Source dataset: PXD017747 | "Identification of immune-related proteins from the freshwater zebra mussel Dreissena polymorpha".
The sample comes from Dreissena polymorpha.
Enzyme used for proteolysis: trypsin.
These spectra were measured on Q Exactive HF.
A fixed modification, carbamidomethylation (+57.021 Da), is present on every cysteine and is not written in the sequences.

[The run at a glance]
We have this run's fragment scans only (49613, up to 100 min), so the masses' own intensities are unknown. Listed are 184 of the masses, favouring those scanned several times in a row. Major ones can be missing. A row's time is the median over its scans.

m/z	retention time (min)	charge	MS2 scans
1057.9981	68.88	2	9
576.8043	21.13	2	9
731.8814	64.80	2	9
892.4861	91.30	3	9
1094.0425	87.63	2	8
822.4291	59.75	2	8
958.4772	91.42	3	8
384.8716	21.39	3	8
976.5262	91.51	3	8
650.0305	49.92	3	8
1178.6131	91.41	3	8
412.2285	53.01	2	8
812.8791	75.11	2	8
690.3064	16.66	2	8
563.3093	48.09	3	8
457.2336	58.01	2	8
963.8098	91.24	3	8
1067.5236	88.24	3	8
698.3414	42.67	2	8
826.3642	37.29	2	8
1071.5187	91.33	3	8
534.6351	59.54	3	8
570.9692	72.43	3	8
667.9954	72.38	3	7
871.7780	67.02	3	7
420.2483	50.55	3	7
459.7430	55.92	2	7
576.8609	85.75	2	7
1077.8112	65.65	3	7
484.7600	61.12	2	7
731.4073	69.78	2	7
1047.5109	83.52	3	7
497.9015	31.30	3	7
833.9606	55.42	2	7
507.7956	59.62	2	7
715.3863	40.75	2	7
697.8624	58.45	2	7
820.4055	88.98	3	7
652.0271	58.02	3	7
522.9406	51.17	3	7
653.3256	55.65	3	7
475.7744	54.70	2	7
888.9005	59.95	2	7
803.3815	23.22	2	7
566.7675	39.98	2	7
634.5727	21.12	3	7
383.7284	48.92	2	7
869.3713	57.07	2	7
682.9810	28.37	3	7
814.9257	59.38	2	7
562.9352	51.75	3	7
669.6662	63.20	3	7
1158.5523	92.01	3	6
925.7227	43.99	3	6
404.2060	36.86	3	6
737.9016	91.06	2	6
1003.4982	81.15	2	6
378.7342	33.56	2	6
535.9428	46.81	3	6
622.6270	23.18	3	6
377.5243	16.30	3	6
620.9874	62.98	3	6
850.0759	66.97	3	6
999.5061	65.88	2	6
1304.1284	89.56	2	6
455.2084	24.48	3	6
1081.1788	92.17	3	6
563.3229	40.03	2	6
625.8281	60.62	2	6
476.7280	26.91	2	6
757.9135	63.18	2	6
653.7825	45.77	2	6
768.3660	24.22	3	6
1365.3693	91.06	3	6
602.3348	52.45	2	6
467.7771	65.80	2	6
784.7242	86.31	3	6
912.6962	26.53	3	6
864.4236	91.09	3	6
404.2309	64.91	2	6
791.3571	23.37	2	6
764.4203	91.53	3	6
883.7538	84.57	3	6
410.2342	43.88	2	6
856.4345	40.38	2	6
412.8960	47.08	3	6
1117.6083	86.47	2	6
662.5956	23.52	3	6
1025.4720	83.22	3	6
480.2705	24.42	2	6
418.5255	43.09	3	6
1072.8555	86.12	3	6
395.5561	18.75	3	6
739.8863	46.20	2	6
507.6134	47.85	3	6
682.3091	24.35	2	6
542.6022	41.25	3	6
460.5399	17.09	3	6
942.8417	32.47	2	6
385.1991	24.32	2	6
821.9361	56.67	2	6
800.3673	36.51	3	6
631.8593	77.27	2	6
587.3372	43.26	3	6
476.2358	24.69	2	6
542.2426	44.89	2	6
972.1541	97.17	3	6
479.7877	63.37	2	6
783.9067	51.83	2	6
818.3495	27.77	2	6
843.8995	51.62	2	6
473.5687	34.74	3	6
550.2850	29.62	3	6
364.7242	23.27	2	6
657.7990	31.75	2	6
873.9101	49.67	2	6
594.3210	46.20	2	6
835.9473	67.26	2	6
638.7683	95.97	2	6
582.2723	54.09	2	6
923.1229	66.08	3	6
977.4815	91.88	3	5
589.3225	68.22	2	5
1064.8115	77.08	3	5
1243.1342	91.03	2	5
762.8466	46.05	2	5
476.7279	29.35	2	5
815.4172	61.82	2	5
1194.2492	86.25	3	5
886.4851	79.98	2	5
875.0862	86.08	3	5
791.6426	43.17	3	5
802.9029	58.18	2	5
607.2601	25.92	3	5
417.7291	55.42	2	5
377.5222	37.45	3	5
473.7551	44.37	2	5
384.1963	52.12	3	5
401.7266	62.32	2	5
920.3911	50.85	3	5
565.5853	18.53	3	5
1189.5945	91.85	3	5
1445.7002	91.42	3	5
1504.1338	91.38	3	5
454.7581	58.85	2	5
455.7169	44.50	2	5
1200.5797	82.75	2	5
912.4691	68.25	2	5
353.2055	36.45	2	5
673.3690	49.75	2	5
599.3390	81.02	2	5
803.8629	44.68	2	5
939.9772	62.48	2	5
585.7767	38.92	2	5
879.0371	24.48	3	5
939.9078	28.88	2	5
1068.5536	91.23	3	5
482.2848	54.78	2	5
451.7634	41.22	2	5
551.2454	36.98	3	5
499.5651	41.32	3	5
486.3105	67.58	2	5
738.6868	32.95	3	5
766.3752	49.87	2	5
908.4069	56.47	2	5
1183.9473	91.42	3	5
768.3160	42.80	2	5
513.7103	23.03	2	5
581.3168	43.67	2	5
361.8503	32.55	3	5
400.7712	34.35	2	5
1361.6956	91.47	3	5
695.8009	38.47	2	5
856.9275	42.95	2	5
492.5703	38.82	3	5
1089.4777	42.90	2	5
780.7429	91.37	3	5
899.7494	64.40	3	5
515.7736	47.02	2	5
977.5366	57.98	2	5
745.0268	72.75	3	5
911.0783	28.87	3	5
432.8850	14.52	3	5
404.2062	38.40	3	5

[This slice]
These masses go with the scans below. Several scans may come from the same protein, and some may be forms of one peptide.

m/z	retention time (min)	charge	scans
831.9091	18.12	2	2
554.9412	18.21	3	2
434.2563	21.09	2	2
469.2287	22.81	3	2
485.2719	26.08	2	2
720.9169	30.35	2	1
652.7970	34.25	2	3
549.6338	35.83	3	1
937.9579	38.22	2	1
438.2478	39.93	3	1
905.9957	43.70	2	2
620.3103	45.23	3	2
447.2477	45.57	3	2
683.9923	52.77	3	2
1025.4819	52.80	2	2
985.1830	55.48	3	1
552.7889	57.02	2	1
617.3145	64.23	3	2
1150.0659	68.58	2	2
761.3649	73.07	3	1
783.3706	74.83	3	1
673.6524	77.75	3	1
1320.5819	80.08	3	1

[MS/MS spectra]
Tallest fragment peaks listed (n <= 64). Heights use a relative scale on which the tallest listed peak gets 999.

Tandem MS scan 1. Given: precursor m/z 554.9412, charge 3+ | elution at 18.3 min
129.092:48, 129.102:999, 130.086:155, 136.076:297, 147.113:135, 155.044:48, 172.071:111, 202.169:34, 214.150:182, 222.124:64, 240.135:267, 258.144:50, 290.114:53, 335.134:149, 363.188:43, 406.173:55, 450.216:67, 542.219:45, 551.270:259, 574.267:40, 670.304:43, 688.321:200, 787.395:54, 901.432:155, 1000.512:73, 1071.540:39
Peak identities: 147.113 is y1+ +K, 363.188 is y3+ +SE, 450.216 is y4+ +S, 551.270 is y5+ +T, 688.321 is y6+ +H, 787.395 is y7+ +V, 901.432 is y8+ +N, 1000.512 is y9+ +V, 1071.540 is y10+ +A, 258.144 is b2+ +EK, 129.102 is y1-H2O+, 130.086 is y1-NH3+, 670.304 is y6-H2O+, 240.135 is b2-H2O+, 574.267 is b5-H2O+, 172.071 is int GN, 335.134 is int GNY, 406.173 is int GNYA, 136.076 is Y immonium
ID: EKGNYAVNVHTSSEK
Match confidence: 99%
Protein: Filamin-A (DPMN_032751, A0A9D4RKE0)

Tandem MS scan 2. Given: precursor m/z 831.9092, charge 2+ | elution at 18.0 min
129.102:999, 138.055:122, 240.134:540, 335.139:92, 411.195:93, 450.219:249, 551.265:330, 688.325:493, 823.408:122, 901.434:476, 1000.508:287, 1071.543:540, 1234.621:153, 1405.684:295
Same neutral mass as scan 1, at another charge and at about the same time. Recurring here: that scan's y4+, y5+, y6+, y8+, y9+ and y10+.
Peak identities: 450.219 is y4+, 551.265 is y5+ +T, 688.325 is y6+ +H, 901.434 is y8+ +NV, 1000.508 is y9+ +V, 1071.543 is y10+ +A, 1234.621 is y11+ +Y, 1405.684 is y13+ +GN, 129.102 is y1-H2O+, 240.134 is b2-H2O+, 411.195 is b4-H2O+, 823.408 is parent-NH3++
ID: EKGNYAVNVHTSSEK
Match confidence: 99%
Protein: Filamin-A (DPMN_032751, A0A9D4RKE0)

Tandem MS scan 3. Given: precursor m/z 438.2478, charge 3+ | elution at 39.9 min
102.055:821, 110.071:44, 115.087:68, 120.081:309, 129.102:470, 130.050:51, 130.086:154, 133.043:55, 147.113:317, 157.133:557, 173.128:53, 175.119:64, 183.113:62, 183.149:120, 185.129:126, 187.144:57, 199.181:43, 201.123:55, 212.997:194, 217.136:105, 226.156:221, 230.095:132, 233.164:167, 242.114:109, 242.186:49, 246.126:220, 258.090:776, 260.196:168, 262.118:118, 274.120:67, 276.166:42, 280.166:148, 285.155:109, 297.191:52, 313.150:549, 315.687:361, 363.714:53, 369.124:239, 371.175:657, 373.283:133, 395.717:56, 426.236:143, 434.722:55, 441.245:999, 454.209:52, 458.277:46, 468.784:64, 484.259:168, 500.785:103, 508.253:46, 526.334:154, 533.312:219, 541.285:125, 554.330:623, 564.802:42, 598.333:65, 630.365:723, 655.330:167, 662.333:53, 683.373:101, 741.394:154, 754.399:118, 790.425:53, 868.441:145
Peak identities: 147.113 is y1+ +K, 260.196 is y2+ +L, 373.283 is y3+ +I, 187.144 is y3++, 533.312 is y4+ +C, 630.365 is y5+ +P, 315.687 is y5++, 500.785 is y9++, 226.156 is b2+ +KP, 441.245 is b5+ +SGA, 554.330 is b6+ +I, 683.373 is b7+ +E, 129.102 is y1-H2O+, 130.086 is y1-NH3+, 242.186 is y2-H2O+, 741.394 is y6-H2O+, 526.334 is a6+, 242.114 is int PSG, 313.150 is int PSGA, 371.175 is int PCI, 426.236 is int PSGAI, 484.259 is int PCIL, 102.055 is E immonium, 133.043 is C(cam) immonium
ID: KPSGAIEPCILK
Match confidence: 99%
Protein: Filamin-A (DPMN_032751, A0A9D4RKE0)

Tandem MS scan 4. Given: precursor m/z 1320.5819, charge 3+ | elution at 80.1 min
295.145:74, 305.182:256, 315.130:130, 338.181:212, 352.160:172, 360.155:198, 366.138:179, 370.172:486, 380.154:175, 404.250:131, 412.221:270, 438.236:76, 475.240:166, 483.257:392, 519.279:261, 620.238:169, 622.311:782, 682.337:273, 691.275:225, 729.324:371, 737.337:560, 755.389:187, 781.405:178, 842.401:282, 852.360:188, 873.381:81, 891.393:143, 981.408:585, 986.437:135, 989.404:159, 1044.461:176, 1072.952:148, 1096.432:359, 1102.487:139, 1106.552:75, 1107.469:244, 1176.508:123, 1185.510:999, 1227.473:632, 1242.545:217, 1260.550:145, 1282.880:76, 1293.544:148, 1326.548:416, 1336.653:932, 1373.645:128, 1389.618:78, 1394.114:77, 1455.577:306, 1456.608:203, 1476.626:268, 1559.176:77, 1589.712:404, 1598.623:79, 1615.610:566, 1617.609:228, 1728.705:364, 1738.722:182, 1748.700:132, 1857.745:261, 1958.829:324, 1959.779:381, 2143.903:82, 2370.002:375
Peak identities: 338.181 is y2+ +YR, 475.240 is y3+ +H, 622.311 is y4+ +F, 737.337 is y5+ +D, 852.360 is y6+ +D, 981.408 is y7+ +E, 1096.432 is y8+ +D, 1227.473 is y9+ +M, 1326.548 is y10+ +V, 1455.577 is y11+ +E, 1615.610 is y12+ +C, 1728.705 is y13+ +L, 1857.745 is y14+ +E, 2143.903 is y17+ +GKT, 2370.002 is y19+ +PE, 1185.510 is y19++, 1293.544 is y21++ +TD, 1559.176 is y26++, 1738.722 is y29++ +PFD, 483.257 is b5+, 842.401 is b8+ +PFD, 1102.487 is b10+ +ME, 1260.550 is b12+ +AS, 1373.645 is b13+ +I, 1589.712 is b15+ +TD, 1176.508 is y19-H2O++, 1242.545 is b12-H2O+, 360.155 is int PFD, 370.172 is int PGTN, 412.221 is int PEGK, 620.238 is int PFDME, 691.275 is int PFDMEA
ID: IPGTNPFDMEASITDPEGKTELCEVMDEDDFHYR with an M+1 precursor
Match confidence: 99%
Protein: Filamin-A (DPMN_032751, A0A9D4RKE0)

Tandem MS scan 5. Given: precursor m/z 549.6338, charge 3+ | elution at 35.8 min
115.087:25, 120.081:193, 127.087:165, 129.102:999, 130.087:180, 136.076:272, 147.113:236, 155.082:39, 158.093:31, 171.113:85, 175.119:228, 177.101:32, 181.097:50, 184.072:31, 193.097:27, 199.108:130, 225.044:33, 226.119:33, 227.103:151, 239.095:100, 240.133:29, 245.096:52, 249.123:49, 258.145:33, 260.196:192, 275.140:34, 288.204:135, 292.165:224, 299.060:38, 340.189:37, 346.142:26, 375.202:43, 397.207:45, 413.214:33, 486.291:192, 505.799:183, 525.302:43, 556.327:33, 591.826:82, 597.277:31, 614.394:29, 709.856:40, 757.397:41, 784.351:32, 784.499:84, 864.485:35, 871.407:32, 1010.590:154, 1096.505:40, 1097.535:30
Peak identities: 147.113 is y1+ +K, 260.196 is y2+ +I, 486.291 is y4+ +PE, 614.394 is y5+ +K, 784.499 is y7+ +GL, 1010.590 is y9+ +PE, 505.799 is y9++, 556.327 is y10++ +T, 292.165 is b2+ +YK, 129.102 is y1-H2O+, 130.087 is y1-NH3+, 275.140 is b2-NH3+, 375.202 is b3-CH4SO+, 340.189 is int PEI, 346.142 is int M[Oxidation]PT, 397.207 is int PEGL, 525.302 is int PEGLK, 136.076 is Y immonium
ID: YKM[Oxidation]PTPEGLKPEIK
Match confidence: 99%
Protein: Filamin-A (DPMN_032751, A0A9D4RKE0)

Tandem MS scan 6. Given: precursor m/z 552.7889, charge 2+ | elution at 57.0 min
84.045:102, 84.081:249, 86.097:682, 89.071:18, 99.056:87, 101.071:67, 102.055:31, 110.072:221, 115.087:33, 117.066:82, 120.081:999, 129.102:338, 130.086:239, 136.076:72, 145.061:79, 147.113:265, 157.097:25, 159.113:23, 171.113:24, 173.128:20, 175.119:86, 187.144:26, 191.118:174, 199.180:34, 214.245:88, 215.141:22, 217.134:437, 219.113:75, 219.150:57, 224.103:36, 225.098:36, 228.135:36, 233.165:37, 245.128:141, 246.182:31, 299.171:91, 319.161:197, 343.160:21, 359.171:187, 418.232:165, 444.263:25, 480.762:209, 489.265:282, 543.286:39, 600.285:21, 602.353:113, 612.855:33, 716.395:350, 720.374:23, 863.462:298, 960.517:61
Peak identities: 147.113 is y1+ +K, 319.161 is y3+ +GD, 418.232 is y4+ +V, 489.265 is y5+ +A, 602.353 is y6+ +I, 716.395 is y7+ +N, 863.462 is y8+ +F, 960.517 is y9+ +P, 480.762 is y9++, 145.061 is b2+ +GS, 129.102 is y1-H2O+, 130.086 is y1-NH3+, 224.103 is b3-H2O+, 117.066 is a2+, 157.097 is int VG, 171.113 is int AV, 217.134 is int PF-CO, 228.135 is int NI, 245.128 is int PF, 299.171 is int NIA, 343.160 is int AVGD, 359.171 is int PFN, 84.081 is K-NH3 immonium, 86.097 is L/I immonium, 120.081 is F immonium
ID: GSPFNIAVGDK
Match confidence: 99%
Protein: Filamin-A (DPMN_032751, A0A9D4RKE0)

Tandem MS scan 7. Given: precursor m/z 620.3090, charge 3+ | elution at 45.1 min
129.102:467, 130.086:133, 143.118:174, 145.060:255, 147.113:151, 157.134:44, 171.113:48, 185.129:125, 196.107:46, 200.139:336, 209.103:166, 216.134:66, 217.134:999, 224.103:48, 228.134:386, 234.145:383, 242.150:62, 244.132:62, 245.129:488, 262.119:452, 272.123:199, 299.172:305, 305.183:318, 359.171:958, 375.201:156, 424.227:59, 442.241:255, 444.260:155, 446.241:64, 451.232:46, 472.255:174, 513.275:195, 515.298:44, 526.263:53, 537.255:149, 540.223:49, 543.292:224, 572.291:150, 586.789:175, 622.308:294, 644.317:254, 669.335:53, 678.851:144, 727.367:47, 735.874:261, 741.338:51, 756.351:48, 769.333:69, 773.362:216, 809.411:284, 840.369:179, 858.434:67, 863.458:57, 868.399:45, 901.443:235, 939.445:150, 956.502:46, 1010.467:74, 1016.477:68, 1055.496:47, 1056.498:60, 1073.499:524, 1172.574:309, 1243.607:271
Compared with scan 6, the neutral mass is about 754.34 Da heavier. The peaks in common include that scan's b2+ and y1+. Moved by the same mass: that scan's y3+ to 1073.499 (y10+ here), y4+ to 1172.574 (y11+ here), y5+ to 1243.607 (y12+ here).
Peak identities: 147.113 is y1+ +K, 234.145 is y2+ +S, 305.183 is y3+ +A, 442.241 is y4+ +H, 513.275 is y5+ +A, 644.317 is y6+ +M, 773.362 is y7+ +E, 451.232 is y8++ +K, 1016.477 is y9+ +D, 1073.499 is y10+ +G, 537.255 is y10++, 1172.574 is y11+ +V, 586.789 is y11++, 1243.607 is y12+ +A, 622.308 is y12++, 678.851 is y13++ +I, 735.874 is y14++ +N, 809.411 is y15++ +F, 572.291 is y16+++ +P, 145.060 is b2+ +GS, 129.102 is y1-H2O+, 130.086 is y1-NH3+, 216.134 is y2-H2O+, 424.227 is y4-H2O+, 1055.496 is y10-H2O+, 224.103 is b3-H2O+, 669.335 is b7-H2O+, 143.118 is int AV-CO, 157.134 is int IA-CO, 171.113 is int AV, 185.129 is int IA, 200.139 is int NI-CO, 209.103 is int AH, 217.134 is int PF-CO, 228.134 is int NI, 245.129 is int PF, 262.119 is int FN, 272.123 is int VGD, 299.172 is int NIA, 359.171 is int PFN, 375.201 is int FNI, 446.241 is int FNIA, 472.255 is int PFNI, 543.292 is int PFNIA, 1056.498 is y10-H2O+ isotope
ID: GSPFNIAVGDKEMAHASK
Match confidence: 99%
Protein: Filamin-A (DPMN_032751, A0A9D4RKE0)

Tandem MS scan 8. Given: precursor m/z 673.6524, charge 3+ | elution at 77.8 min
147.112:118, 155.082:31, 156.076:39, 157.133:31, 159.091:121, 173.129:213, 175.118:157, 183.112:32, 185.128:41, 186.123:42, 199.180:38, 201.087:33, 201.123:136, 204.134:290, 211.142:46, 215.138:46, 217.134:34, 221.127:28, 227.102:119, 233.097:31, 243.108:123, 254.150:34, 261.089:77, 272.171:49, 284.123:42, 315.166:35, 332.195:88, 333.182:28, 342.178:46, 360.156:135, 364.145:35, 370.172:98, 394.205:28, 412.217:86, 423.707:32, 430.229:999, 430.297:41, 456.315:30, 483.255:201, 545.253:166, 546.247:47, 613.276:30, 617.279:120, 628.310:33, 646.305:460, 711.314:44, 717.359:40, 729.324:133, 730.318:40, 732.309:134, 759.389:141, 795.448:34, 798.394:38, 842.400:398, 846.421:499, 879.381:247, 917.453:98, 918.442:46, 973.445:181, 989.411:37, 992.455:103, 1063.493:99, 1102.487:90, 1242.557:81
Peak identities: 147.112 is y1+ +K, 204.134 is y2+ +G, 333.182 is y3+ +E, 430.229 is y4+ +P, 545.253 is y5+ +D, 646.305 is y6+ +T, 759.389 is y7+ +I, 846.421 is y8+ +S, 423.707 is y8++, 917.453 is y9+ +A, 211.142 is b2+ +IP, 483.255 is b5+ +GTN, 842.400 is b8+ +PFD, 973.445 is b9+ +M, 1102.487 is b10+ +E, 186.123 is y2-H2O+, 315.166 is y3-H2O+, 412.217 is y4-H2O+, 711.314 is y13-H2O++, 1242.557 is b12-H2O+, 155.082 is int PG, 173.129 is int SI-CO, 183.112 is int SI-H2O, 201.087 is int EA, 201.123 is int SI, 215.138 is int IT, 227.102 is int PE, 261.089 is int ME, 284.123 is int PEG, 360.156 is int PFD, 370.172 is int PGTN
ID: IPGTNPFDMEASITDPEGK
Match confidence: 99%
Protein: Filamin-A (DPMN_032751, A0A9D4RKE0)

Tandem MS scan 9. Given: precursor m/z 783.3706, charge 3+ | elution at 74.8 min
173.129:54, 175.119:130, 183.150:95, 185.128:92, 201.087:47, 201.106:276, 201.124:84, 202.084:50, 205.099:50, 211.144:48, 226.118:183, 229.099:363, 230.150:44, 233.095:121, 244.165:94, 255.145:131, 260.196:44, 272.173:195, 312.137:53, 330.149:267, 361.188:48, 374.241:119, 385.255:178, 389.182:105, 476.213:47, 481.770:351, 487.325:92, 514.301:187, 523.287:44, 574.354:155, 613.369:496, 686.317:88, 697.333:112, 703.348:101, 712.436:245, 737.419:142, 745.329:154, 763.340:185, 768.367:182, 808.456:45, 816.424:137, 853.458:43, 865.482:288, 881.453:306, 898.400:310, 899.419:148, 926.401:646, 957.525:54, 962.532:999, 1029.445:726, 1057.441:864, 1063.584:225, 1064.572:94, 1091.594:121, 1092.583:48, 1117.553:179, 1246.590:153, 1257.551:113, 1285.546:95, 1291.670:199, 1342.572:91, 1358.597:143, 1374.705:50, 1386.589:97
Peak identities: 260.196 is y2+ +IK, 374.241 is y3+ +N, 487.325 is y4+ +I, 244.165 is y4++, 574.354 is y5+ +S, 737.419 is y6+ +Y, 808.456 is y7+ +A, 865.482 is y8+ +G, 962.532 is y9+ +P, 481.770 is y9++, 1063.584 is y10+ +T, 1291.670 is y12+ +PM, 763.340 is b7+, 926.401 is b8+ +Y, 1057.441 is b9+ +M, 1285.546 is b11+ +PM, 1386.589 is b12+ +T, 523.287 is y10-H2O++, 703.348 is y13-NH3++, 330.149 is b6-NH3++, 745.329 is b7-H2O+, 898.400 is a8+, 1029.445 is a9+, 1358.597 is a12+, 173.129 is int SI-CO, 201.087 is int AE, 201.106 is int MP-CO, 201.124 is int SI, 205.099 is int MT-CO, 226.118 is int PGA, 229.099 is int MP, 233.095 is int MT, 389.182 is int PGAY, 476.213 is int PGAYS
ID: GDRAEFSYMPMTPGAYSINIK
Match confidence: 99%
Protein: Filamin-A (DPMN_032751, A0A9D4RKE0)

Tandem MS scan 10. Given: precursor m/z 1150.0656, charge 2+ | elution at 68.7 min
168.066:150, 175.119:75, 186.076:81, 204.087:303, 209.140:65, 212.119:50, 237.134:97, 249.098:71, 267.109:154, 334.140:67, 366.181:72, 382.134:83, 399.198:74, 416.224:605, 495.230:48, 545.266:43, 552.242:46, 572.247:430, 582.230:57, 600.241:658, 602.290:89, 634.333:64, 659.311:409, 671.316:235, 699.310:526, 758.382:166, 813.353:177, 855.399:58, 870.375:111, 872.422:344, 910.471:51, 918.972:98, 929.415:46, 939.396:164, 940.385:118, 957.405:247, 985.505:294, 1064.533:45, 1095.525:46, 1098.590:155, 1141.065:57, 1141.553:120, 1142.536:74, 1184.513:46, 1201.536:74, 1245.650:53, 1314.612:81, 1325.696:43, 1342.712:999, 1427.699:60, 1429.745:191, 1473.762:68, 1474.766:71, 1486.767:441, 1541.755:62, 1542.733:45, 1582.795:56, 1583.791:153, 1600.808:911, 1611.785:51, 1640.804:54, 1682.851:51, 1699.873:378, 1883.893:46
Peak identities: 175.119 is y1+ +R, 416.224 is y4+ +PSG, 545.266 is y5+ +E, 602.290 is y6+ +G, 659.311 is y7+ +G, 758.382 is y8+ +V, 872.422 is y9+ +N, 985.505 is y10+ +L, 1098.590 is y11+ +L, 1245.650 is y12+ +F, 1342.712 is y13+ +P, 1429.745 is y14+ +S, 1486.767 is y15+ +G, 1600.808 is y16+ +N, 1699.873 is y17+ +V, 918.972 is y18++ +H, 334.140 is b3+ +FAD, 600.241 is b5+ +EH, 699.310 is b6+ +V, 813.353 is b7+ +N, 870.375 is b8+ +G, 957.405 is b9+ +S, 1201.536 is b11+ +PF, 1314.612 is b12+ +L, 1427.699 is b13+ +L, 1640.804 is b15+ +NV, 1883.893 is b18+ +GGE, 399.198 is y4-NH3+, 855.399 is y9-NH3+, 1325.696 is y13-NH3+, 1582.795 is y16-H2O+, 1583.791 is y16-NH3+, 1682.851 is y17-NH3+, 582.230 is b5-H2O+, 939.396 is b9-H2O+, 940.385 is b9-NH3+, 572.247 is a5+, 671.316 is a6+, 929.415 is a9+, 1141.553 is parent-NH3++, 209.140 is int HV-CO, 237.134 is int HV, 249.098 is int EH-H2O, 267.109 is int EH, 382.134 is int DEH
ID: FADEHVNGSPFLLNVGGEPSGR
Match confidence: 90%
Protein: Filamin-A (DPMN_032751, A0A9D4RKE0)

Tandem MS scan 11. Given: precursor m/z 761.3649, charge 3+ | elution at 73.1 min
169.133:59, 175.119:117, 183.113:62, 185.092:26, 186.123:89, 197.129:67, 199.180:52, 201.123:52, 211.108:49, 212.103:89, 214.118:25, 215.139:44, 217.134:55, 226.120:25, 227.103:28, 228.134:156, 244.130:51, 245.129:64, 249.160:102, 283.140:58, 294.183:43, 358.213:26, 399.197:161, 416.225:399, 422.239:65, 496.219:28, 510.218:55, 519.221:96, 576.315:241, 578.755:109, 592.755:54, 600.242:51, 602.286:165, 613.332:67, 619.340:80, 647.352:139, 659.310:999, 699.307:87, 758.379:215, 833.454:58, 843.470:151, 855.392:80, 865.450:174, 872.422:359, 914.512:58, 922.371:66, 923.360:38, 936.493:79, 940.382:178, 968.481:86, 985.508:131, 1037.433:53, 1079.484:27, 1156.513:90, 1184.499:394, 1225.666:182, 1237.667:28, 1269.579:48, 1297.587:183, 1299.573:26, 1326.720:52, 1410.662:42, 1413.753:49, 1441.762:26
Against scan 10, the neutral mass is about 17.04 Da lighter. The peaks in common include that scan's b6+, y1+, y4+, y6+, y7+, y8+, y9+ and y10+. Shifted by that mass: scan 10's b9+ to 940.382, b11+ to 1184.499, b12+ to 1297.587, b13+ to 1410.662.
Peak identities: 175.119 is y1+ +R, 416.225 is y4+ +PSG, 602.286 is y6+ +GE, 659.310 is y7+ +G, 758.379 is y8+ +V, 872.422 is y9+ +N, 985.508 is y10+ +L, 600.242 is b5+, 699.307 is b6+ +V, 940.382 is b9+ +N[Ammonia-loss]GS, 1037.433 is b10+ +P, 519.221 is b10++, 1184.499 is b11+ +F, 592.755 is b11++, 1297.587 is b12+ +L, 1410.662 is b13+ +L, 399.197 is y4-NH3+, 855.392 is y9-NH3+, 968.481 is y10-NH3+, 922.371 is b9-H2O+, 923.360 is b9-NH3+, 510.218 is b10-H2O++, 1156.513 is a11+, 185.092 is int SP, 186.123 is int NV-CO, 214.118 is int NV, 217.134 is int PF-CO, 227.103 is int EP, 228.134 is int LN, 245.129 is int PF, 358.213 is int PFL
ID: FADEHVN[Ammonia-loss]GSPFLLNVGGEPSGR
Match confidence: 70%
Protein: Filamin-A (DPMN_032751, A0A9D4RKE0), if the peptide is right

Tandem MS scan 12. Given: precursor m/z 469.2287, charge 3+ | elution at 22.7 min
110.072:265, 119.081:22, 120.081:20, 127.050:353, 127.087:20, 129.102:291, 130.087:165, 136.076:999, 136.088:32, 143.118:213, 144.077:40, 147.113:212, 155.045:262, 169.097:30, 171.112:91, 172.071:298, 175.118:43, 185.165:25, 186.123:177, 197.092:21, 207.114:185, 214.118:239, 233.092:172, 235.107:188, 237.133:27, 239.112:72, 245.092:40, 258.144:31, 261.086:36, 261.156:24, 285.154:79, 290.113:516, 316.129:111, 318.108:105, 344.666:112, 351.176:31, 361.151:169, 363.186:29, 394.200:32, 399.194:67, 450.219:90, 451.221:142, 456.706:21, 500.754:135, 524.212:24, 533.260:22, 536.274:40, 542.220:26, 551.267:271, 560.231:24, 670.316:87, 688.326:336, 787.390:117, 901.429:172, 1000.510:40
Compared with scan 1, the neutral mass is about 257.14 Da lighter. The peaks in common include scan 1's y1+, y3+, y4+, y5+, y6+, y7+, y8+ and y9+.
Peak identities: 147.113 is y1+ +K, 363.186 is y3+ +SE, 450.219 is y4+ +S, 551.267 is y5+ +T, 688.326 is y6+ +H, 344.666 is y6++, 787.390 is y7+ +V, 394.200 is y7++, 901.429 is y8+ +N, 451.221 is y8++, 1000.510 is y9+ +V, 500.754 is y9++, 536.274 is y10++ +A, 172.071 is b2+ +GN, 129.102 is y1-H2O+, 130.087 is y1-NH3+, 258.144 is y2-H2O+, 533.260 is y5-H2O+, 670.316 is y6-H2O+, 155.045 is b2-NH3+, 318.108 is b3-NH3+, 144.077 is a2+, 143.118 is int AV-CO, 171.112 is int AV, 186.123 is int VN-CO, 207.114 is int YA-CO, 214.118 is int VN, 235.107 is int YA, 237.133 is int VH, 239.112 is int HT, 285.154 is int AVN, 351.176 is int NVH, 110.072 is H immonium, 136.076 is Y immonium
ID: GNYAVNVHTSSEK
Match confidence: 99%
Protein: Filamin-A (DPMN_032751, A0A9D4RKE0)

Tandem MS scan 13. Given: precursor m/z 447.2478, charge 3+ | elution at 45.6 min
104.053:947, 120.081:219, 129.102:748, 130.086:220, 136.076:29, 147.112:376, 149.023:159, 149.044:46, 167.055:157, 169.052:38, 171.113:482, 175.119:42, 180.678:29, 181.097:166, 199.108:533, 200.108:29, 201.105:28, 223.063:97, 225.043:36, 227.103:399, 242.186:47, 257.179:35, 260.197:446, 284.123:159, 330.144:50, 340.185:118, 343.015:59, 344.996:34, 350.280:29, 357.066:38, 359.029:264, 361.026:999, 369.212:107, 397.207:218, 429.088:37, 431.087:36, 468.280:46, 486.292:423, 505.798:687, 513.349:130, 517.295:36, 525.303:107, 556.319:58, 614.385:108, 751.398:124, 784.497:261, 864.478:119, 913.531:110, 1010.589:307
Compared with scan 5, the neutral mass is about 307.16 Da lighter. Recurring here: scan 5's y1+, y2+, y4+, y5+, y7+, y9+, y9++ and y10++.
Peak identities: 147.112 is y1+ +K, 260.197 is y2+ +I, 486.292 is y4+ +PE, 614.385 is y5+ +K, 784.497 is y7+ +GL, 913.531 is y8+ +E, 1010.589 is y9+ +P, 505.798 is y9++, 556.319 is y10++ +T, 330.144 is b3+ +MPT, 129.102 is y1-H2O+, 130.086 is y1-NH3+, 242.186 is y2-H2O+, 468.280 is y4-H2O+, 201.105 is a2+, 171.113 is int GL, 181.097 is int PT-H2O, 199.108 is int PT, 227.103 is int PE, 284.123 is int PEG, 340.185 is int PEI, 397.207 is int PEGL, 525.303 is int PEGLK, 104.053 is M immonium
ID: MPTPEGLKPEIK
Match confidence: 99%
Protein: Filamin-A (DPMN_032751, A0A9D4RKE0)

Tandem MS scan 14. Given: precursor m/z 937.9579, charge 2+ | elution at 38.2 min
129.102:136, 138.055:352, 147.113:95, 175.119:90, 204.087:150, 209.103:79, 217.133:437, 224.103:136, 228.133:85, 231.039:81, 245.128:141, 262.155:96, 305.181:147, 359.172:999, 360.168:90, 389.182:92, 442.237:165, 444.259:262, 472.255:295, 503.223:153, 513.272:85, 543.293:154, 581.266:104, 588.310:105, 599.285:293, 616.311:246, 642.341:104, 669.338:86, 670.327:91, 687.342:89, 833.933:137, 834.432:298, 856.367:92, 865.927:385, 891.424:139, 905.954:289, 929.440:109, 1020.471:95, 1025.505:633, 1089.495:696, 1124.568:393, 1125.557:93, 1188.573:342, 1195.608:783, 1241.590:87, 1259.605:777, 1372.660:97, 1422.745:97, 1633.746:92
Compared with scan 7, the neutral mass is about 16.00 Da heavier. The peaks in common include scan 7's y1+, y3+, y4+ and y5+. Shifted by that mass: scan 7's y10+ to 1089.495, y11+ to 1188.573, y12+ to 1259.605.
Peak identities: 147.113 is y1+ +K, 305.181 is y3+ +AS, 442.237 is y4+ +H, 513.272 is y5+ +A, 1089.495 is y10+, 1188.573 is y11+ +V, 1259.605 is y12+ +A, 865.927 is y16++, 389.182 is b4+, 503.223 is b5+ +N, 616.311 is b6+ +I, 687.342 is b7+ +A, 129.102 is y1-H2O+, 1025.505 is y10-CH4SO+, 1124.568 is y11-CH4SO+, 1195.608 is y12-CH4SO+, 1241.590 is y12-H2O+, 833.933 is y16-CH4SO++, 224.103 is b3-H2O+, 599.285 is b6-NH3+, 669.338 is b7-H2O+, 670.327 is b7-NH3+, 588.310 is a6+, 905.954 is parent-CH4SO++, 929.440 is parent-NH3++, 228.133 is int AVG, 359.172 is int PFN, 472.255 is int PFNI, 543.293 is int PFNIA
ID: GSPFNIAVGDKEM[Oxidation]AHASK
Match confidence: 99%
Protein: Filamin-A (DPMN_032751, A0A9D4RKE0)

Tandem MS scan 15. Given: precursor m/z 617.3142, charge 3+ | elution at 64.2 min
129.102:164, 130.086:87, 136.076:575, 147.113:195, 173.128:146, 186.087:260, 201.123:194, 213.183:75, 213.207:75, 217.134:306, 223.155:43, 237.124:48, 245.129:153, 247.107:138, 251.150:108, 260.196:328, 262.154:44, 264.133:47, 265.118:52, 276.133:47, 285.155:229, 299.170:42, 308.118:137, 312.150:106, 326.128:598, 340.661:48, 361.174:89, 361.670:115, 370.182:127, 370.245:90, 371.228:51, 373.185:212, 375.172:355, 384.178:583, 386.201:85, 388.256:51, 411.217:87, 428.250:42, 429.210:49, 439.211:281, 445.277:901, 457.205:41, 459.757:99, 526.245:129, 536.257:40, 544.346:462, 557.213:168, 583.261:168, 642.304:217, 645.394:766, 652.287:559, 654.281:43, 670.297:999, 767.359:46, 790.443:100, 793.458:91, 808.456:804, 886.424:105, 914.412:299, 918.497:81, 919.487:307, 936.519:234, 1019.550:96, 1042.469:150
Peak identities: 147.113 is y1+ +K, 260.196 is y2+ +L, 388.256 is y3+ +Q, 445.277 is y4+ +G, 544.346 is y5+ +V, 645.394 is y6+ +T, 808.456 is y7+ +Y, 936.519 is y8+ +Q, 326.128 is b3+ +GMH, 439.211 is b4+ +I, 526.245 is b5+ +S, 583.261 is b6+ +G, 670.297 is b7+ +S, 767.359 is b8+ +P, 384.178 is b8++, 914.412 is b9+ +F, 1042.469 is b10+ +Q, 129.102 is y1-H2O+, 130.086 is y1-NH3+, 370.245 is y3-H2O+, 371.228 is y3-NH3+, 428.250 is y4-NH3+, 790.443 is y7-H2O+, 918.497 is y8-H2O+, 919.487 is y8-NH3+, 459.757 is y8-H2O++, 308.118 is b3-H2O+, 652.287 is b7-H2O+, 375.172 is b8-H2O++, 411.217 is a4+, 642.304 is a7+, 886.424 is a9+, 173.128 is int IS-CO, 186.087 is int GQ, 201.123 is int IS, 217.134 is int PF-CO, 223.155 is int HI-CO, 237.124 is int YT-CO, 245.129 is int PF, 247.107 is int YT-H2O, 251.150 is int HI, 265.118 is int YT, 276.133 is int FQ, 285.155 is int VGQ, 299.170 is int GQL, 373.185 is int PFQ, 386.201 is int TVGQ, 136.076 is Y immonium
ID: GMHISGSPFQYTVGQLK
Match confidence: 99%
Protein: Filamin-A (DPMN_032751, A0A9D4RKE0)

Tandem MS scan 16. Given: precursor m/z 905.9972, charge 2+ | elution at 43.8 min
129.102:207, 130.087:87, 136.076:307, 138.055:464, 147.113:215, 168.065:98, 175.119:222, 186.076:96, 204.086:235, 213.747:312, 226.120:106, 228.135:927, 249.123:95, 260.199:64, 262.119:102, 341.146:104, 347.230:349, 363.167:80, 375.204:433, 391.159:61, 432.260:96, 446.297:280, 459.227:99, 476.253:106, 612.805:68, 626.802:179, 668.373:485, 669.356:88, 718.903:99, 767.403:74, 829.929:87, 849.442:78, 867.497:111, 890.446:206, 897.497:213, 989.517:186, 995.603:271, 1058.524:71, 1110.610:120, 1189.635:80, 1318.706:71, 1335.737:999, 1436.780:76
Peak identities: 147.113 is y1+ +K, 260.199 is y2+ +I, 347.230 is y3+ +S, 446.297 is y4+ +V, 867.497 is y8+, 995.603 is y9+ +K, 1110.610 is y10+ +D, 1335.737 is y12+ +PQ, 668.373 is y12++, 1436.780 is y13+ +T, 718.903 is y13++, 849.442 is y15++ +NF, 228.135 is b2+ +IN, 375.204 is b3+ +F, 476.253 is b4+ +T, 626.802 is b11++, 129.102 is y1-H2O+, 130.087 is y1-NH3+, 1318.706 is y12-NH3+, 459.227 is b4-NH3+, 767.403 is b14-H2O++, 897.497 is parent-NH3++, 226.120 is int PQ, 249.123 is int FT, 262.119 is int NF, 341.146 is int PQD, 363.167 is int NFT
ID: INFTPQDKGNHIVSIK
Match confidence: 99%
Protein: Filamin-A (DPMN_032751, A0A9D4RKE0)

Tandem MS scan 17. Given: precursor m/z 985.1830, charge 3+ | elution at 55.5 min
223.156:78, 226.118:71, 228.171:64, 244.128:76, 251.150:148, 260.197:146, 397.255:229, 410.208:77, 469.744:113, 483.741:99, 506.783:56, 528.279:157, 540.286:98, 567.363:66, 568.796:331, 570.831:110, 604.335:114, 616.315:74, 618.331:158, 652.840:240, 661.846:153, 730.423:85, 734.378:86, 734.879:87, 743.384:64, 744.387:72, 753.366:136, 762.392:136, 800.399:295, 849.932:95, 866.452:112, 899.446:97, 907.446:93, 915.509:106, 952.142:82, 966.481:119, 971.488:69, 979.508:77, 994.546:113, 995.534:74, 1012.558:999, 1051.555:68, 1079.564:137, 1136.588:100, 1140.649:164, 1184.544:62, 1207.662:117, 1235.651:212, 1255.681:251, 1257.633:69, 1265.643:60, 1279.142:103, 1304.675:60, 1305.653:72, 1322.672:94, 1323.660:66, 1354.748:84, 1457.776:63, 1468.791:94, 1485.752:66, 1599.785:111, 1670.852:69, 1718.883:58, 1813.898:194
Peak identities: 260.197 is y2+ +LK, 397.255 is y3+ +H, 567.363 is y5+ +GI, 730.423 is y6+ +Y, 915.509 is y8+ +GQ, 1012.558 is y9+ +P, 506.783 is y9++, 1140.649 is y10+ +K, 570.831 is y10++, 1255.681 is y11+ +D, 1354.748 is y12+ +V, 1468.791 is y13+ +N, 1718.883 is y15+ +SY, 994.546 is y18++ +LGV, 528.279 is b4+, 762.392 is b6+ +PH, 410.208 is b7++ +G, 966.481 is b8+ +F, 483.741 is b8++, 1079.564 is b9+ +L, 540.286 is b9++, 1136.588 is b10+ +G, 568.796 is b10++, 1235.651 is b11+ +V, 618.331 is b11++, 1322.672 is b12+ +S, 661.846 is b12++, 1485.752 is b13+ +Y, 743.384 is b13++, 1599.785 is b14+ +N, 800.399 is b14++, 849.932 is b15++ +V, 1813.898 is b16+ +D, 907.446 is b16++, 971.488 is b17++ +K, 1279.142 is b23++, 995.534 is y9-NH3+, 744.387 is b6-H2O+, 1304.675 is b12-H2O+, 1305.653 is b12-NH3+, 652.840 is b12-H2O++, 734.378 is b13-H2O++, 1207.662 is a11+, 979.508 is parent-NH3+++, 223.156 is int IH-CO, 244.128 is int DK, 251.150 is int IH, 734.879 is b13-H2O++ isotope
ID: IEERPHGFLGVSYNVDKPGQYGIHLK
Match confidence: 99%
Protein: Filamin-A (DPMN_032751, A0A9D4RKE0)

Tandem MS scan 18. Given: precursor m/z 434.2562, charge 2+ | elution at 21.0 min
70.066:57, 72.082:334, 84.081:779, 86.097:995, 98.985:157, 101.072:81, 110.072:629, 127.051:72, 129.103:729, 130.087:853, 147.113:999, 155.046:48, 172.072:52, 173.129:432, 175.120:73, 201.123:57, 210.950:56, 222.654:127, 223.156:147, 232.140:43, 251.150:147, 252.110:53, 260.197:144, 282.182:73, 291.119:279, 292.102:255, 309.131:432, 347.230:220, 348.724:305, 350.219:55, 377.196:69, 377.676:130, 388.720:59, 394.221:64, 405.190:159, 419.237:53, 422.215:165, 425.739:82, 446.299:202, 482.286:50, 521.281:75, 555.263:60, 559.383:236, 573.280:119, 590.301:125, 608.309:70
Against scan 16, this peptide measures about 943.48 Da lighter. The peaks in common include scan 16's y1+, y2+, y3+ and y4+.
Peak identities: 147.113 is y1+ +K, 260.197 is y2+ +I, 347.230 is y3+ +S, 446.299 is y4+ +V, 559.383 is y5+ +I, 348.724 is y6++ +H, 172.072 is b2+ +GN, 309.131 is b3+ +H, 422.215 is b4+ +I, 521.281 is b5+ +V, 129.103 is y1-H2O+, 130.087 is y1-NH3+, 155.046 is b2-NH3+, 291.119 is b3-H2O+, 292.102 is b3-NH3+, 405.190 is b4-NH3+, 590.301 is b6-H2O+, 394.221 is a4+, 425.739 is parent-NH3++, 173.129 is int SI-CO, 201.123 is int SI, 223.156 is int HI-CO, 251.150 is int HI, 252.110 is int NH, 350.219 is int HIV, 72.082 is V immonium, 84.081 is K-NH3 immonium, 86.097 is L/I immonium, 110.072 is H immonium
ID: GNHIVSIK
Match confidence: 99%
Protein: Filamin-A (DPMN_032751, A0A9D4RKE0)

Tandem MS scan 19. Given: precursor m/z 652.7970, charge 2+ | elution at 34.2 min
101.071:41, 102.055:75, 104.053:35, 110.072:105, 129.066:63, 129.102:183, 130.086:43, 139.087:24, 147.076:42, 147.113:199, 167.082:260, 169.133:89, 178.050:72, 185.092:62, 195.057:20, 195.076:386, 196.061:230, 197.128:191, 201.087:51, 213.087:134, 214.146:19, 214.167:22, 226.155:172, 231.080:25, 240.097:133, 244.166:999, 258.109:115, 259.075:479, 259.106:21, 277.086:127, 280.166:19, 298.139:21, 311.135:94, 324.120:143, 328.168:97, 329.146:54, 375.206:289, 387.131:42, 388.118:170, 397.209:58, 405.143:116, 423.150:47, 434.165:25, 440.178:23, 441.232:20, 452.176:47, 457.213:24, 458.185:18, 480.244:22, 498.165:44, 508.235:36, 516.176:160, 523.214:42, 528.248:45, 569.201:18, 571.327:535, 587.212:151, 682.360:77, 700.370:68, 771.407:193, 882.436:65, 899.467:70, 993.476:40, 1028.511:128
Peak identities: 147.113 is y1+ +K, 244.166 is y2+ +P, 375.206 is y3+ +M, 571.327 is y5+ +PV, 700.370 is y6+ +E, 771.407 is y7+ +A, 899.467 is y8+ +Q, 1028.511 is y9+ +E, 277.086 is b2+ +EM[Oxidation], 129.102 is y1-H2O+, 130.086 is y1-NH3+, 226.155 is y2-H2O+, 682.360 is y6-H2O+, 882.436 is y8-NH3+, 441.232 is y8-H2O++, 213.087 is b2-CH4SO+, 259.075 is b2-H2O+, 388.118 is b3-H2O+, 516.176 is b4-H2O+, 587.212 is b5-H2O+, 102.055 is a1+, 169.133 is int PV-CO, 197.128 is int PV, 201.087 is int AE, 240.097 is int EQ-H2O, 258.109 is int EQ, 298.139 is int AEP, 311.135 is int EQA-H2O, 328.168 is int PVM, 329.146 is int EQA, 387.131 is int M[Oxidation]EQ-H2O, 397.209 is int AEPV, 405.143 is int M[Oxidation]EQ, 457.213 is int EPVM, 458.185 is int EQAE, 101.071 is Q immonium, 104.053 is M immonium
ID: EM[Oxidation]EQAEPVMPK
Match confidence: 99%
Protein: Filamin-A (DPMN_032751, A0A9D4RKE0)

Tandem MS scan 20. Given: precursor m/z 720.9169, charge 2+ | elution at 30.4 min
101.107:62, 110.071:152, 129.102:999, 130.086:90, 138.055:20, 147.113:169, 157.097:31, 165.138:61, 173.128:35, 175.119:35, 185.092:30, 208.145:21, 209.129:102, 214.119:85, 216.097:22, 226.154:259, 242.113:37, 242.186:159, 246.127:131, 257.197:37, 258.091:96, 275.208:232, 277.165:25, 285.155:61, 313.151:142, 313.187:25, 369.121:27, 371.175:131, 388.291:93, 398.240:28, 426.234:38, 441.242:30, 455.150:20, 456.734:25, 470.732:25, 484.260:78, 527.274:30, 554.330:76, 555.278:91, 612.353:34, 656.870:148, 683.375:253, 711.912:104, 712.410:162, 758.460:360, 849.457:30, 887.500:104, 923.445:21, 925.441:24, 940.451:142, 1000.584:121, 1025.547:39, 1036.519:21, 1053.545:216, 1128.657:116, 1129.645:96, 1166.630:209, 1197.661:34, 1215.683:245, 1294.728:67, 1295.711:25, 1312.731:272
Compared with scan 3, the neutral mass is about 128.10 Da heavier. The peaks in common include scan 3's b2+, b5+, b6+, b7+ and y1+. Moved by the same mass: that scan's y2+ to 388.291 (y3+ here), y5+ to 758.460 (y6+ here).
Peak identities: 147.113 is y1+ +K, 275.208 is y2+ +K, 388.291 is y3+ +L, 758.460 is y6+ +PCI, 887.500 is y7+ +E, 1000.584 is y8+ +I, 1128.657 is y10+ +GA, 1215.683 is y11+ +S, 1312.731 is y12+ +P, 656.870 is y12++, 226.154 is b2+ +KP, 313.187 is b3+ +S, 441.242 is b5+ +GA, 554.330 is b6+ +I, 683.375 is b7+ +E, 940.451 is b9+ +PC, 470.732 is b9++, 1053.545 is b10+ +I, 527.274 is b10++, 1166.630 is b11+ +L, 1294.728 is b12+ +K, 129.102 is y1-H2O+, 130.086 is y1-NH3+, 257.197 is y2-H2O+, 1197.661 is y11-H2O+, 1295.711 is y12-NH3+, 208.145 is b2-H2O+, 209.129 is b2-NH3+, 923.445 is b9-NH3+, 1036.519 is b10-NH3+, 101.107 is a1+, 1025.547 is a10+, 711.912 is parent-H2O++, 712.410 is parent-NH3++, 157.097 is int PS-CO, 185.092 is int PS, 216.097 is int SGA, 242.113 is int PSG, 242.186 is int LK, 258.091 is int PC, 313.151 is int PSGA, 371.175 is int PCI, 426.234 is int PSGAI, 484.260 is int PCIL, 555.278 is int PSGAIE, 612.353 is int PCILK
ID: KPSGAIEPCILKK
Match confidence: 99%
Protein: Filamin-A (DPMN_032751, A0A9D4RKE0)

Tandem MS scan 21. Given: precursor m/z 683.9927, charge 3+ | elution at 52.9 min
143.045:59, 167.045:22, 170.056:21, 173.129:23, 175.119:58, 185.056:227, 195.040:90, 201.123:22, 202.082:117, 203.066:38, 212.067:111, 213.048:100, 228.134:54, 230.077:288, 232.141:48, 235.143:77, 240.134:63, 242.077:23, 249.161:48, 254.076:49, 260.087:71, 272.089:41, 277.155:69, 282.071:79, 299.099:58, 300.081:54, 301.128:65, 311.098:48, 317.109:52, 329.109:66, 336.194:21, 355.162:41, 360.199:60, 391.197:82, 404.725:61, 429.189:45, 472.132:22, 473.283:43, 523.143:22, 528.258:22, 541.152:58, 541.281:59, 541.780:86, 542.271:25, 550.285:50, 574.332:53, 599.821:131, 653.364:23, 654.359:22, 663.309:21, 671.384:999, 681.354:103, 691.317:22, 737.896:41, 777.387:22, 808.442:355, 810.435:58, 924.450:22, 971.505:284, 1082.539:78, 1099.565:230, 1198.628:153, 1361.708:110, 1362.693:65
Peak identities: 175.119 is y1+ +R, 232.141 is y2+ +G, 360.199 is y3+ +Q, 473.283 is y4+ +I, 574.332 is y5+ +T, 671.384 is y6+ +P, 336.194 is y6++, 808.442 is y7+ +H, 404.725 is y7++, 971.505 is y8+ +Y, 1099.565 is y9+ +Q, 550.285 is y9++, 1198.628 is y10+ +V, 599.821 is y10++, 1361.708 is y11+ +Y, 681.354 is y11++, 737.896 is y12++ +I, 230.077 is b2+ +DN, 317.109 is b3+ +S, 654.359 is y6-NH3+, 1082.539 is y9-NH3+, 541.281 is y9-H2O++, 212.067 is b2-H2O+, 213.048 is b2-NH3+, 299.099 is b3-H2O+, 300.081 is b3-NH3+, 472.132 is b5-NH3+, 202.082 is a2+, 173.129 is int SI-CO, 185.056 is int SD-H2O, 201.123 is int SI, 203.066 is int SD, 228.134 is int VQ, 242.077 is int SDG-H2O, 249.161 is int IY-CO, 260.087 is int SDG, 277.155 is int IY, 301.128 is int YH, 391.197 is int YVQ, 429.189 is int QYH, 528.258 is int VQYH
ID: DNSDGSIYVQYHPTIQGR
Match confidence: 99%
Protein: Filamin-A (DPMN_032751, A0A9D4RKE0)

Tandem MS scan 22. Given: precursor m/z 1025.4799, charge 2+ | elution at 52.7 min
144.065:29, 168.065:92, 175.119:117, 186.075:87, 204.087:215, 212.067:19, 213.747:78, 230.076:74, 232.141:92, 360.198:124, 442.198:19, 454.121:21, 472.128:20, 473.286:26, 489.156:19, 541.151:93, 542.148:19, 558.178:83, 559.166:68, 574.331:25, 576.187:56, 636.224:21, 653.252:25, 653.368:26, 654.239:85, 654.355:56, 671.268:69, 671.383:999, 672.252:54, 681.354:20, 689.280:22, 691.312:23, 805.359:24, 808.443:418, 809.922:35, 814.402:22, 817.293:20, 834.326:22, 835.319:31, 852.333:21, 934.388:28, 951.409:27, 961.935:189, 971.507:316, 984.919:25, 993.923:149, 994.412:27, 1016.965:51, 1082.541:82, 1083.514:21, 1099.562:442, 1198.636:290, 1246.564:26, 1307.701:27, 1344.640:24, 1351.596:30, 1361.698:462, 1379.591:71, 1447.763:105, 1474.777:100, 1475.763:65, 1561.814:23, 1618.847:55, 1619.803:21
Same neutral mass as scan 21, in a different charge state and at about the same time. The peaks in common include that scan's y5+, y6+, y7+, y8+, y9+, y10+, y11+ and y11++.
Peak identities: 175.119 is y1+ +R, 232.141 is y2+ +G, 360.198 is y3+ +Q, 473.286 is y4+ +I, 574.331 is y5+ +T, 671.383 is y6+ +P, 808.443 is y7+ +H, 971.507 is y8+ +Y, 1099.562 is y9+ +Q, 1198.636 is y10+ +V, 1361.698 is y11+ +Y, 681.354 is y11++, 1474.777 is y12+ +I, 1561.814 is y13+ +S, 1618.847 is y14+ +G, 809.922 is y14++, 230.076 is b2+ +DN, 489.156 is b5+ +SDG, 576.187 is b6+ +S, 689.280 is b7+ +I, 852.333 is b8+ +Y, 951.409 is b9+ +V, 1379.591 is b12+ +QYH, 653.368 is y6-H2O+, 654.355 is y6-NH3+, 1082.541 is y9-NH3+, 212.067 is b2-H2O+, 472.128 is b5-NH3+, 558.178 is b6-H2O+, 559.166 is b6-NH3+, 671.268 is b7-H2O+, 672.252 is b7-NH3+, 834.326 is b8-H2O+, 835.319 is b8-NH3+, 934.388 is b9-NH3+, 1351.596 is a12+, 1016.965 is parent-NH3++
ID: DNSDGSIYVQYHPTIQGR
Match confidence: 90%
Protein: Filamin-A (DPMN_032751, A0A9D4RKE0)

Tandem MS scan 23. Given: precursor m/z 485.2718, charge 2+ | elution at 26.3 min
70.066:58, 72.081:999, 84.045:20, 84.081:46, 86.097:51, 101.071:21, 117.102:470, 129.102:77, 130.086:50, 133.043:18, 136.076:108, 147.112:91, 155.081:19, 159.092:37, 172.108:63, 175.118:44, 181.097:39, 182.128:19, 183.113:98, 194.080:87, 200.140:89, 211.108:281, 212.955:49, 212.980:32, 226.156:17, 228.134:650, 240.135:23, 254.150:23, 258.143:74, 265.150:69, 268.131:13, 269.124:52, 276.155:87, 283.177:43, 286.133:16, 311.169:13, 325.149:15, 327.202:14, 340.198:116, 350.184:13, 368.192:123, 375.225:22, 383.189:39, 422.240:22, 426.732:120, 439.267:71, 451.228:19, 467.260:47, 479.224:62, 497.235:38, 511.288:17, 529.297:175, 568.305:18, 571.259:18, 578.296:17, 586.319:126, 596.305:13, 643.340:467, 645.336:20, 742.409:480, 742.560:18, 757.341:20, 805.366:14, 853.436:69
Peak identities: 147.112 is y1+ +K, 276.155 is y2+ +E, 375.225 is y3+ +V, 529.297 is y5+ +PG, 265.150 is y5++, 586.319 is y6+ +G, 643.340 is y7+ +G, 742.409 is y8+ +V, 228.134 is b2+ +VQ, 327.202 is b3+ +V, 129.102 is y1-H2O+, 130.086 is y1-NH3+, 258.143 is y2-H2O+, 511.288 is y5-H2O+, 568.305 is y6-H2O+, 853.436 is y9-NH3+, 426.732 is y9-H2O++, 211.108 is b2-NH3+, 578.296 is b7-NH3+, 200.140 is a2+, 155.081 is int GP, 254.150 is int PGV, 269.124 is int GGPG, 311.169 is int VGGP, 383.189 is int PGVE, 70.066 is P immonium, 72.081 is V immonium, 84.045 is E-H2O immonium, 84.081 is K-NH3 immonium, 101.071 is Q immonium
ID: VQVGGPGVEK
Match confidence: 99%
Protein: Filamin-A (DPMN_032751, A0A9D4RKE0)

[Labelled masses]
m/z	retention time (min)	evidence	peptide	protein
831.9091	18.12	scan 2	EKGNYAVNVHTSSEK	Filamin-A (A0A9D4RKE0)
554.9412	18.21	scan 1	EKGNYAVNVHTSSEK	Filamin-A (A0A9D4RKE0)
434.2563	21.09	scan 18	GNHIVSIK	Filamin-A (A0A9D4RKE0)
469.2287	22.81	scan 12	GNYAVNVHTSSEK	Filamin-A (A0A9D4RKE0)
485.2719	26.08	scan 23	VQVGGPGVEK	Filamin-A (A0A9D4RKE0)
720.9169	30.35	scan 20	KPSGAIEPCILKK	Filamin-A (A0A9D4RKE0)
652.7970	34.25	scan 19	EM[Oxidation]EQAEPVMPK	Filamin-A (A0A9D4RKE0)
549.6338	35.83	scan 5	YKM[Oxidation]PTPEGLKPEIK	Filamin-A (A0A9D4RKE0)
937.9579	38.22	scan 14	GSPFNIAVGDKEM[Oxidation]AHASK	Filamin-A (A0A9D4RKE0)
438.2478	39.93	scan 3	KPSGAIEPCILK	Filamin-A (A0A9D4RKE0)
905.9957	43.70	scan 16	INFTPQDKGNHIVSIK	Filamin-A (A0A9D4RKE0)
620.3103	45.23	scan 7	GSPFNIAVGDKEMAHASK	Filamin-A (A0A9D4RKE0)
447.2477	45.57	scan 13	MPTPEGLKPEIK	Filamin-A (A0A9D4RKE0)
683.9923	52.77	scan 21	DNSDGSIYVQYHPTIQGR	Filamin-A (A0A9D4RKE0)
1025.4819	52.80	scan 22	DNSDGSIYVQYHPTIQGR	Filamin-A (A0A9D4RKE0)
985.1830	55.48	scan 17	IEERPHGFLGVSYNVDKPGQYGIHLK	Filamin-A (A0A9D4RKE0)
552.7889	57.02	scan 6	GSPFNIAVGDK	Filamin-A (A0A9D4RKE0)
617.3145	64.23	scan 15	GMHISGSPFQYTVGQLK	Filamin-A (A0A9D4RKE0)
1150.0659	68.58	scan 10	FADEHVNGSPFLLNVGGEPSGR	Filamin-A (A0A9D4RKE0)
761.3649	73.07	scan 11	FADEHVN[Ammonia-loss]GSPFLLNVGGEPSGR (uncertain)	Filamin-A (A0A9D4RKE0), if the peptide is right
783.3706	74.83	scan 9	GDRAEFSYMPMTPGAYSINIK	Filamin-A (A0A9D4RKE0)
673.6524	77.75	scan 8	IPGTNPFDMEASITDPEGK	Filamin-A (A0A9D4RKE0)
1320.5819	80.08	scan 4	IPGTNPFDMEASITDPEGKTELCEVMDEDDFHYR with an M+1 precursor	Filamin-A (A0A9D4RKE0)

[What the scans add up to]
- Scans 1, 2, 3, 4, 5, 6, 7, 8, 9, 10, 12, 13, 14, 15, 16, 17, 18, 19, 20, 21, 22 and 23: 19 peptides of Filamin-A (DPMN_032751, A0A9D4RKE0). These scans cover residues 16-47, 124-144, 195-207, 222-236, 240-257, 327-348, 356-366, 375-424, 427-443, 450-459 and 494-519 of its 916 residues. Scan 11 may belong here too.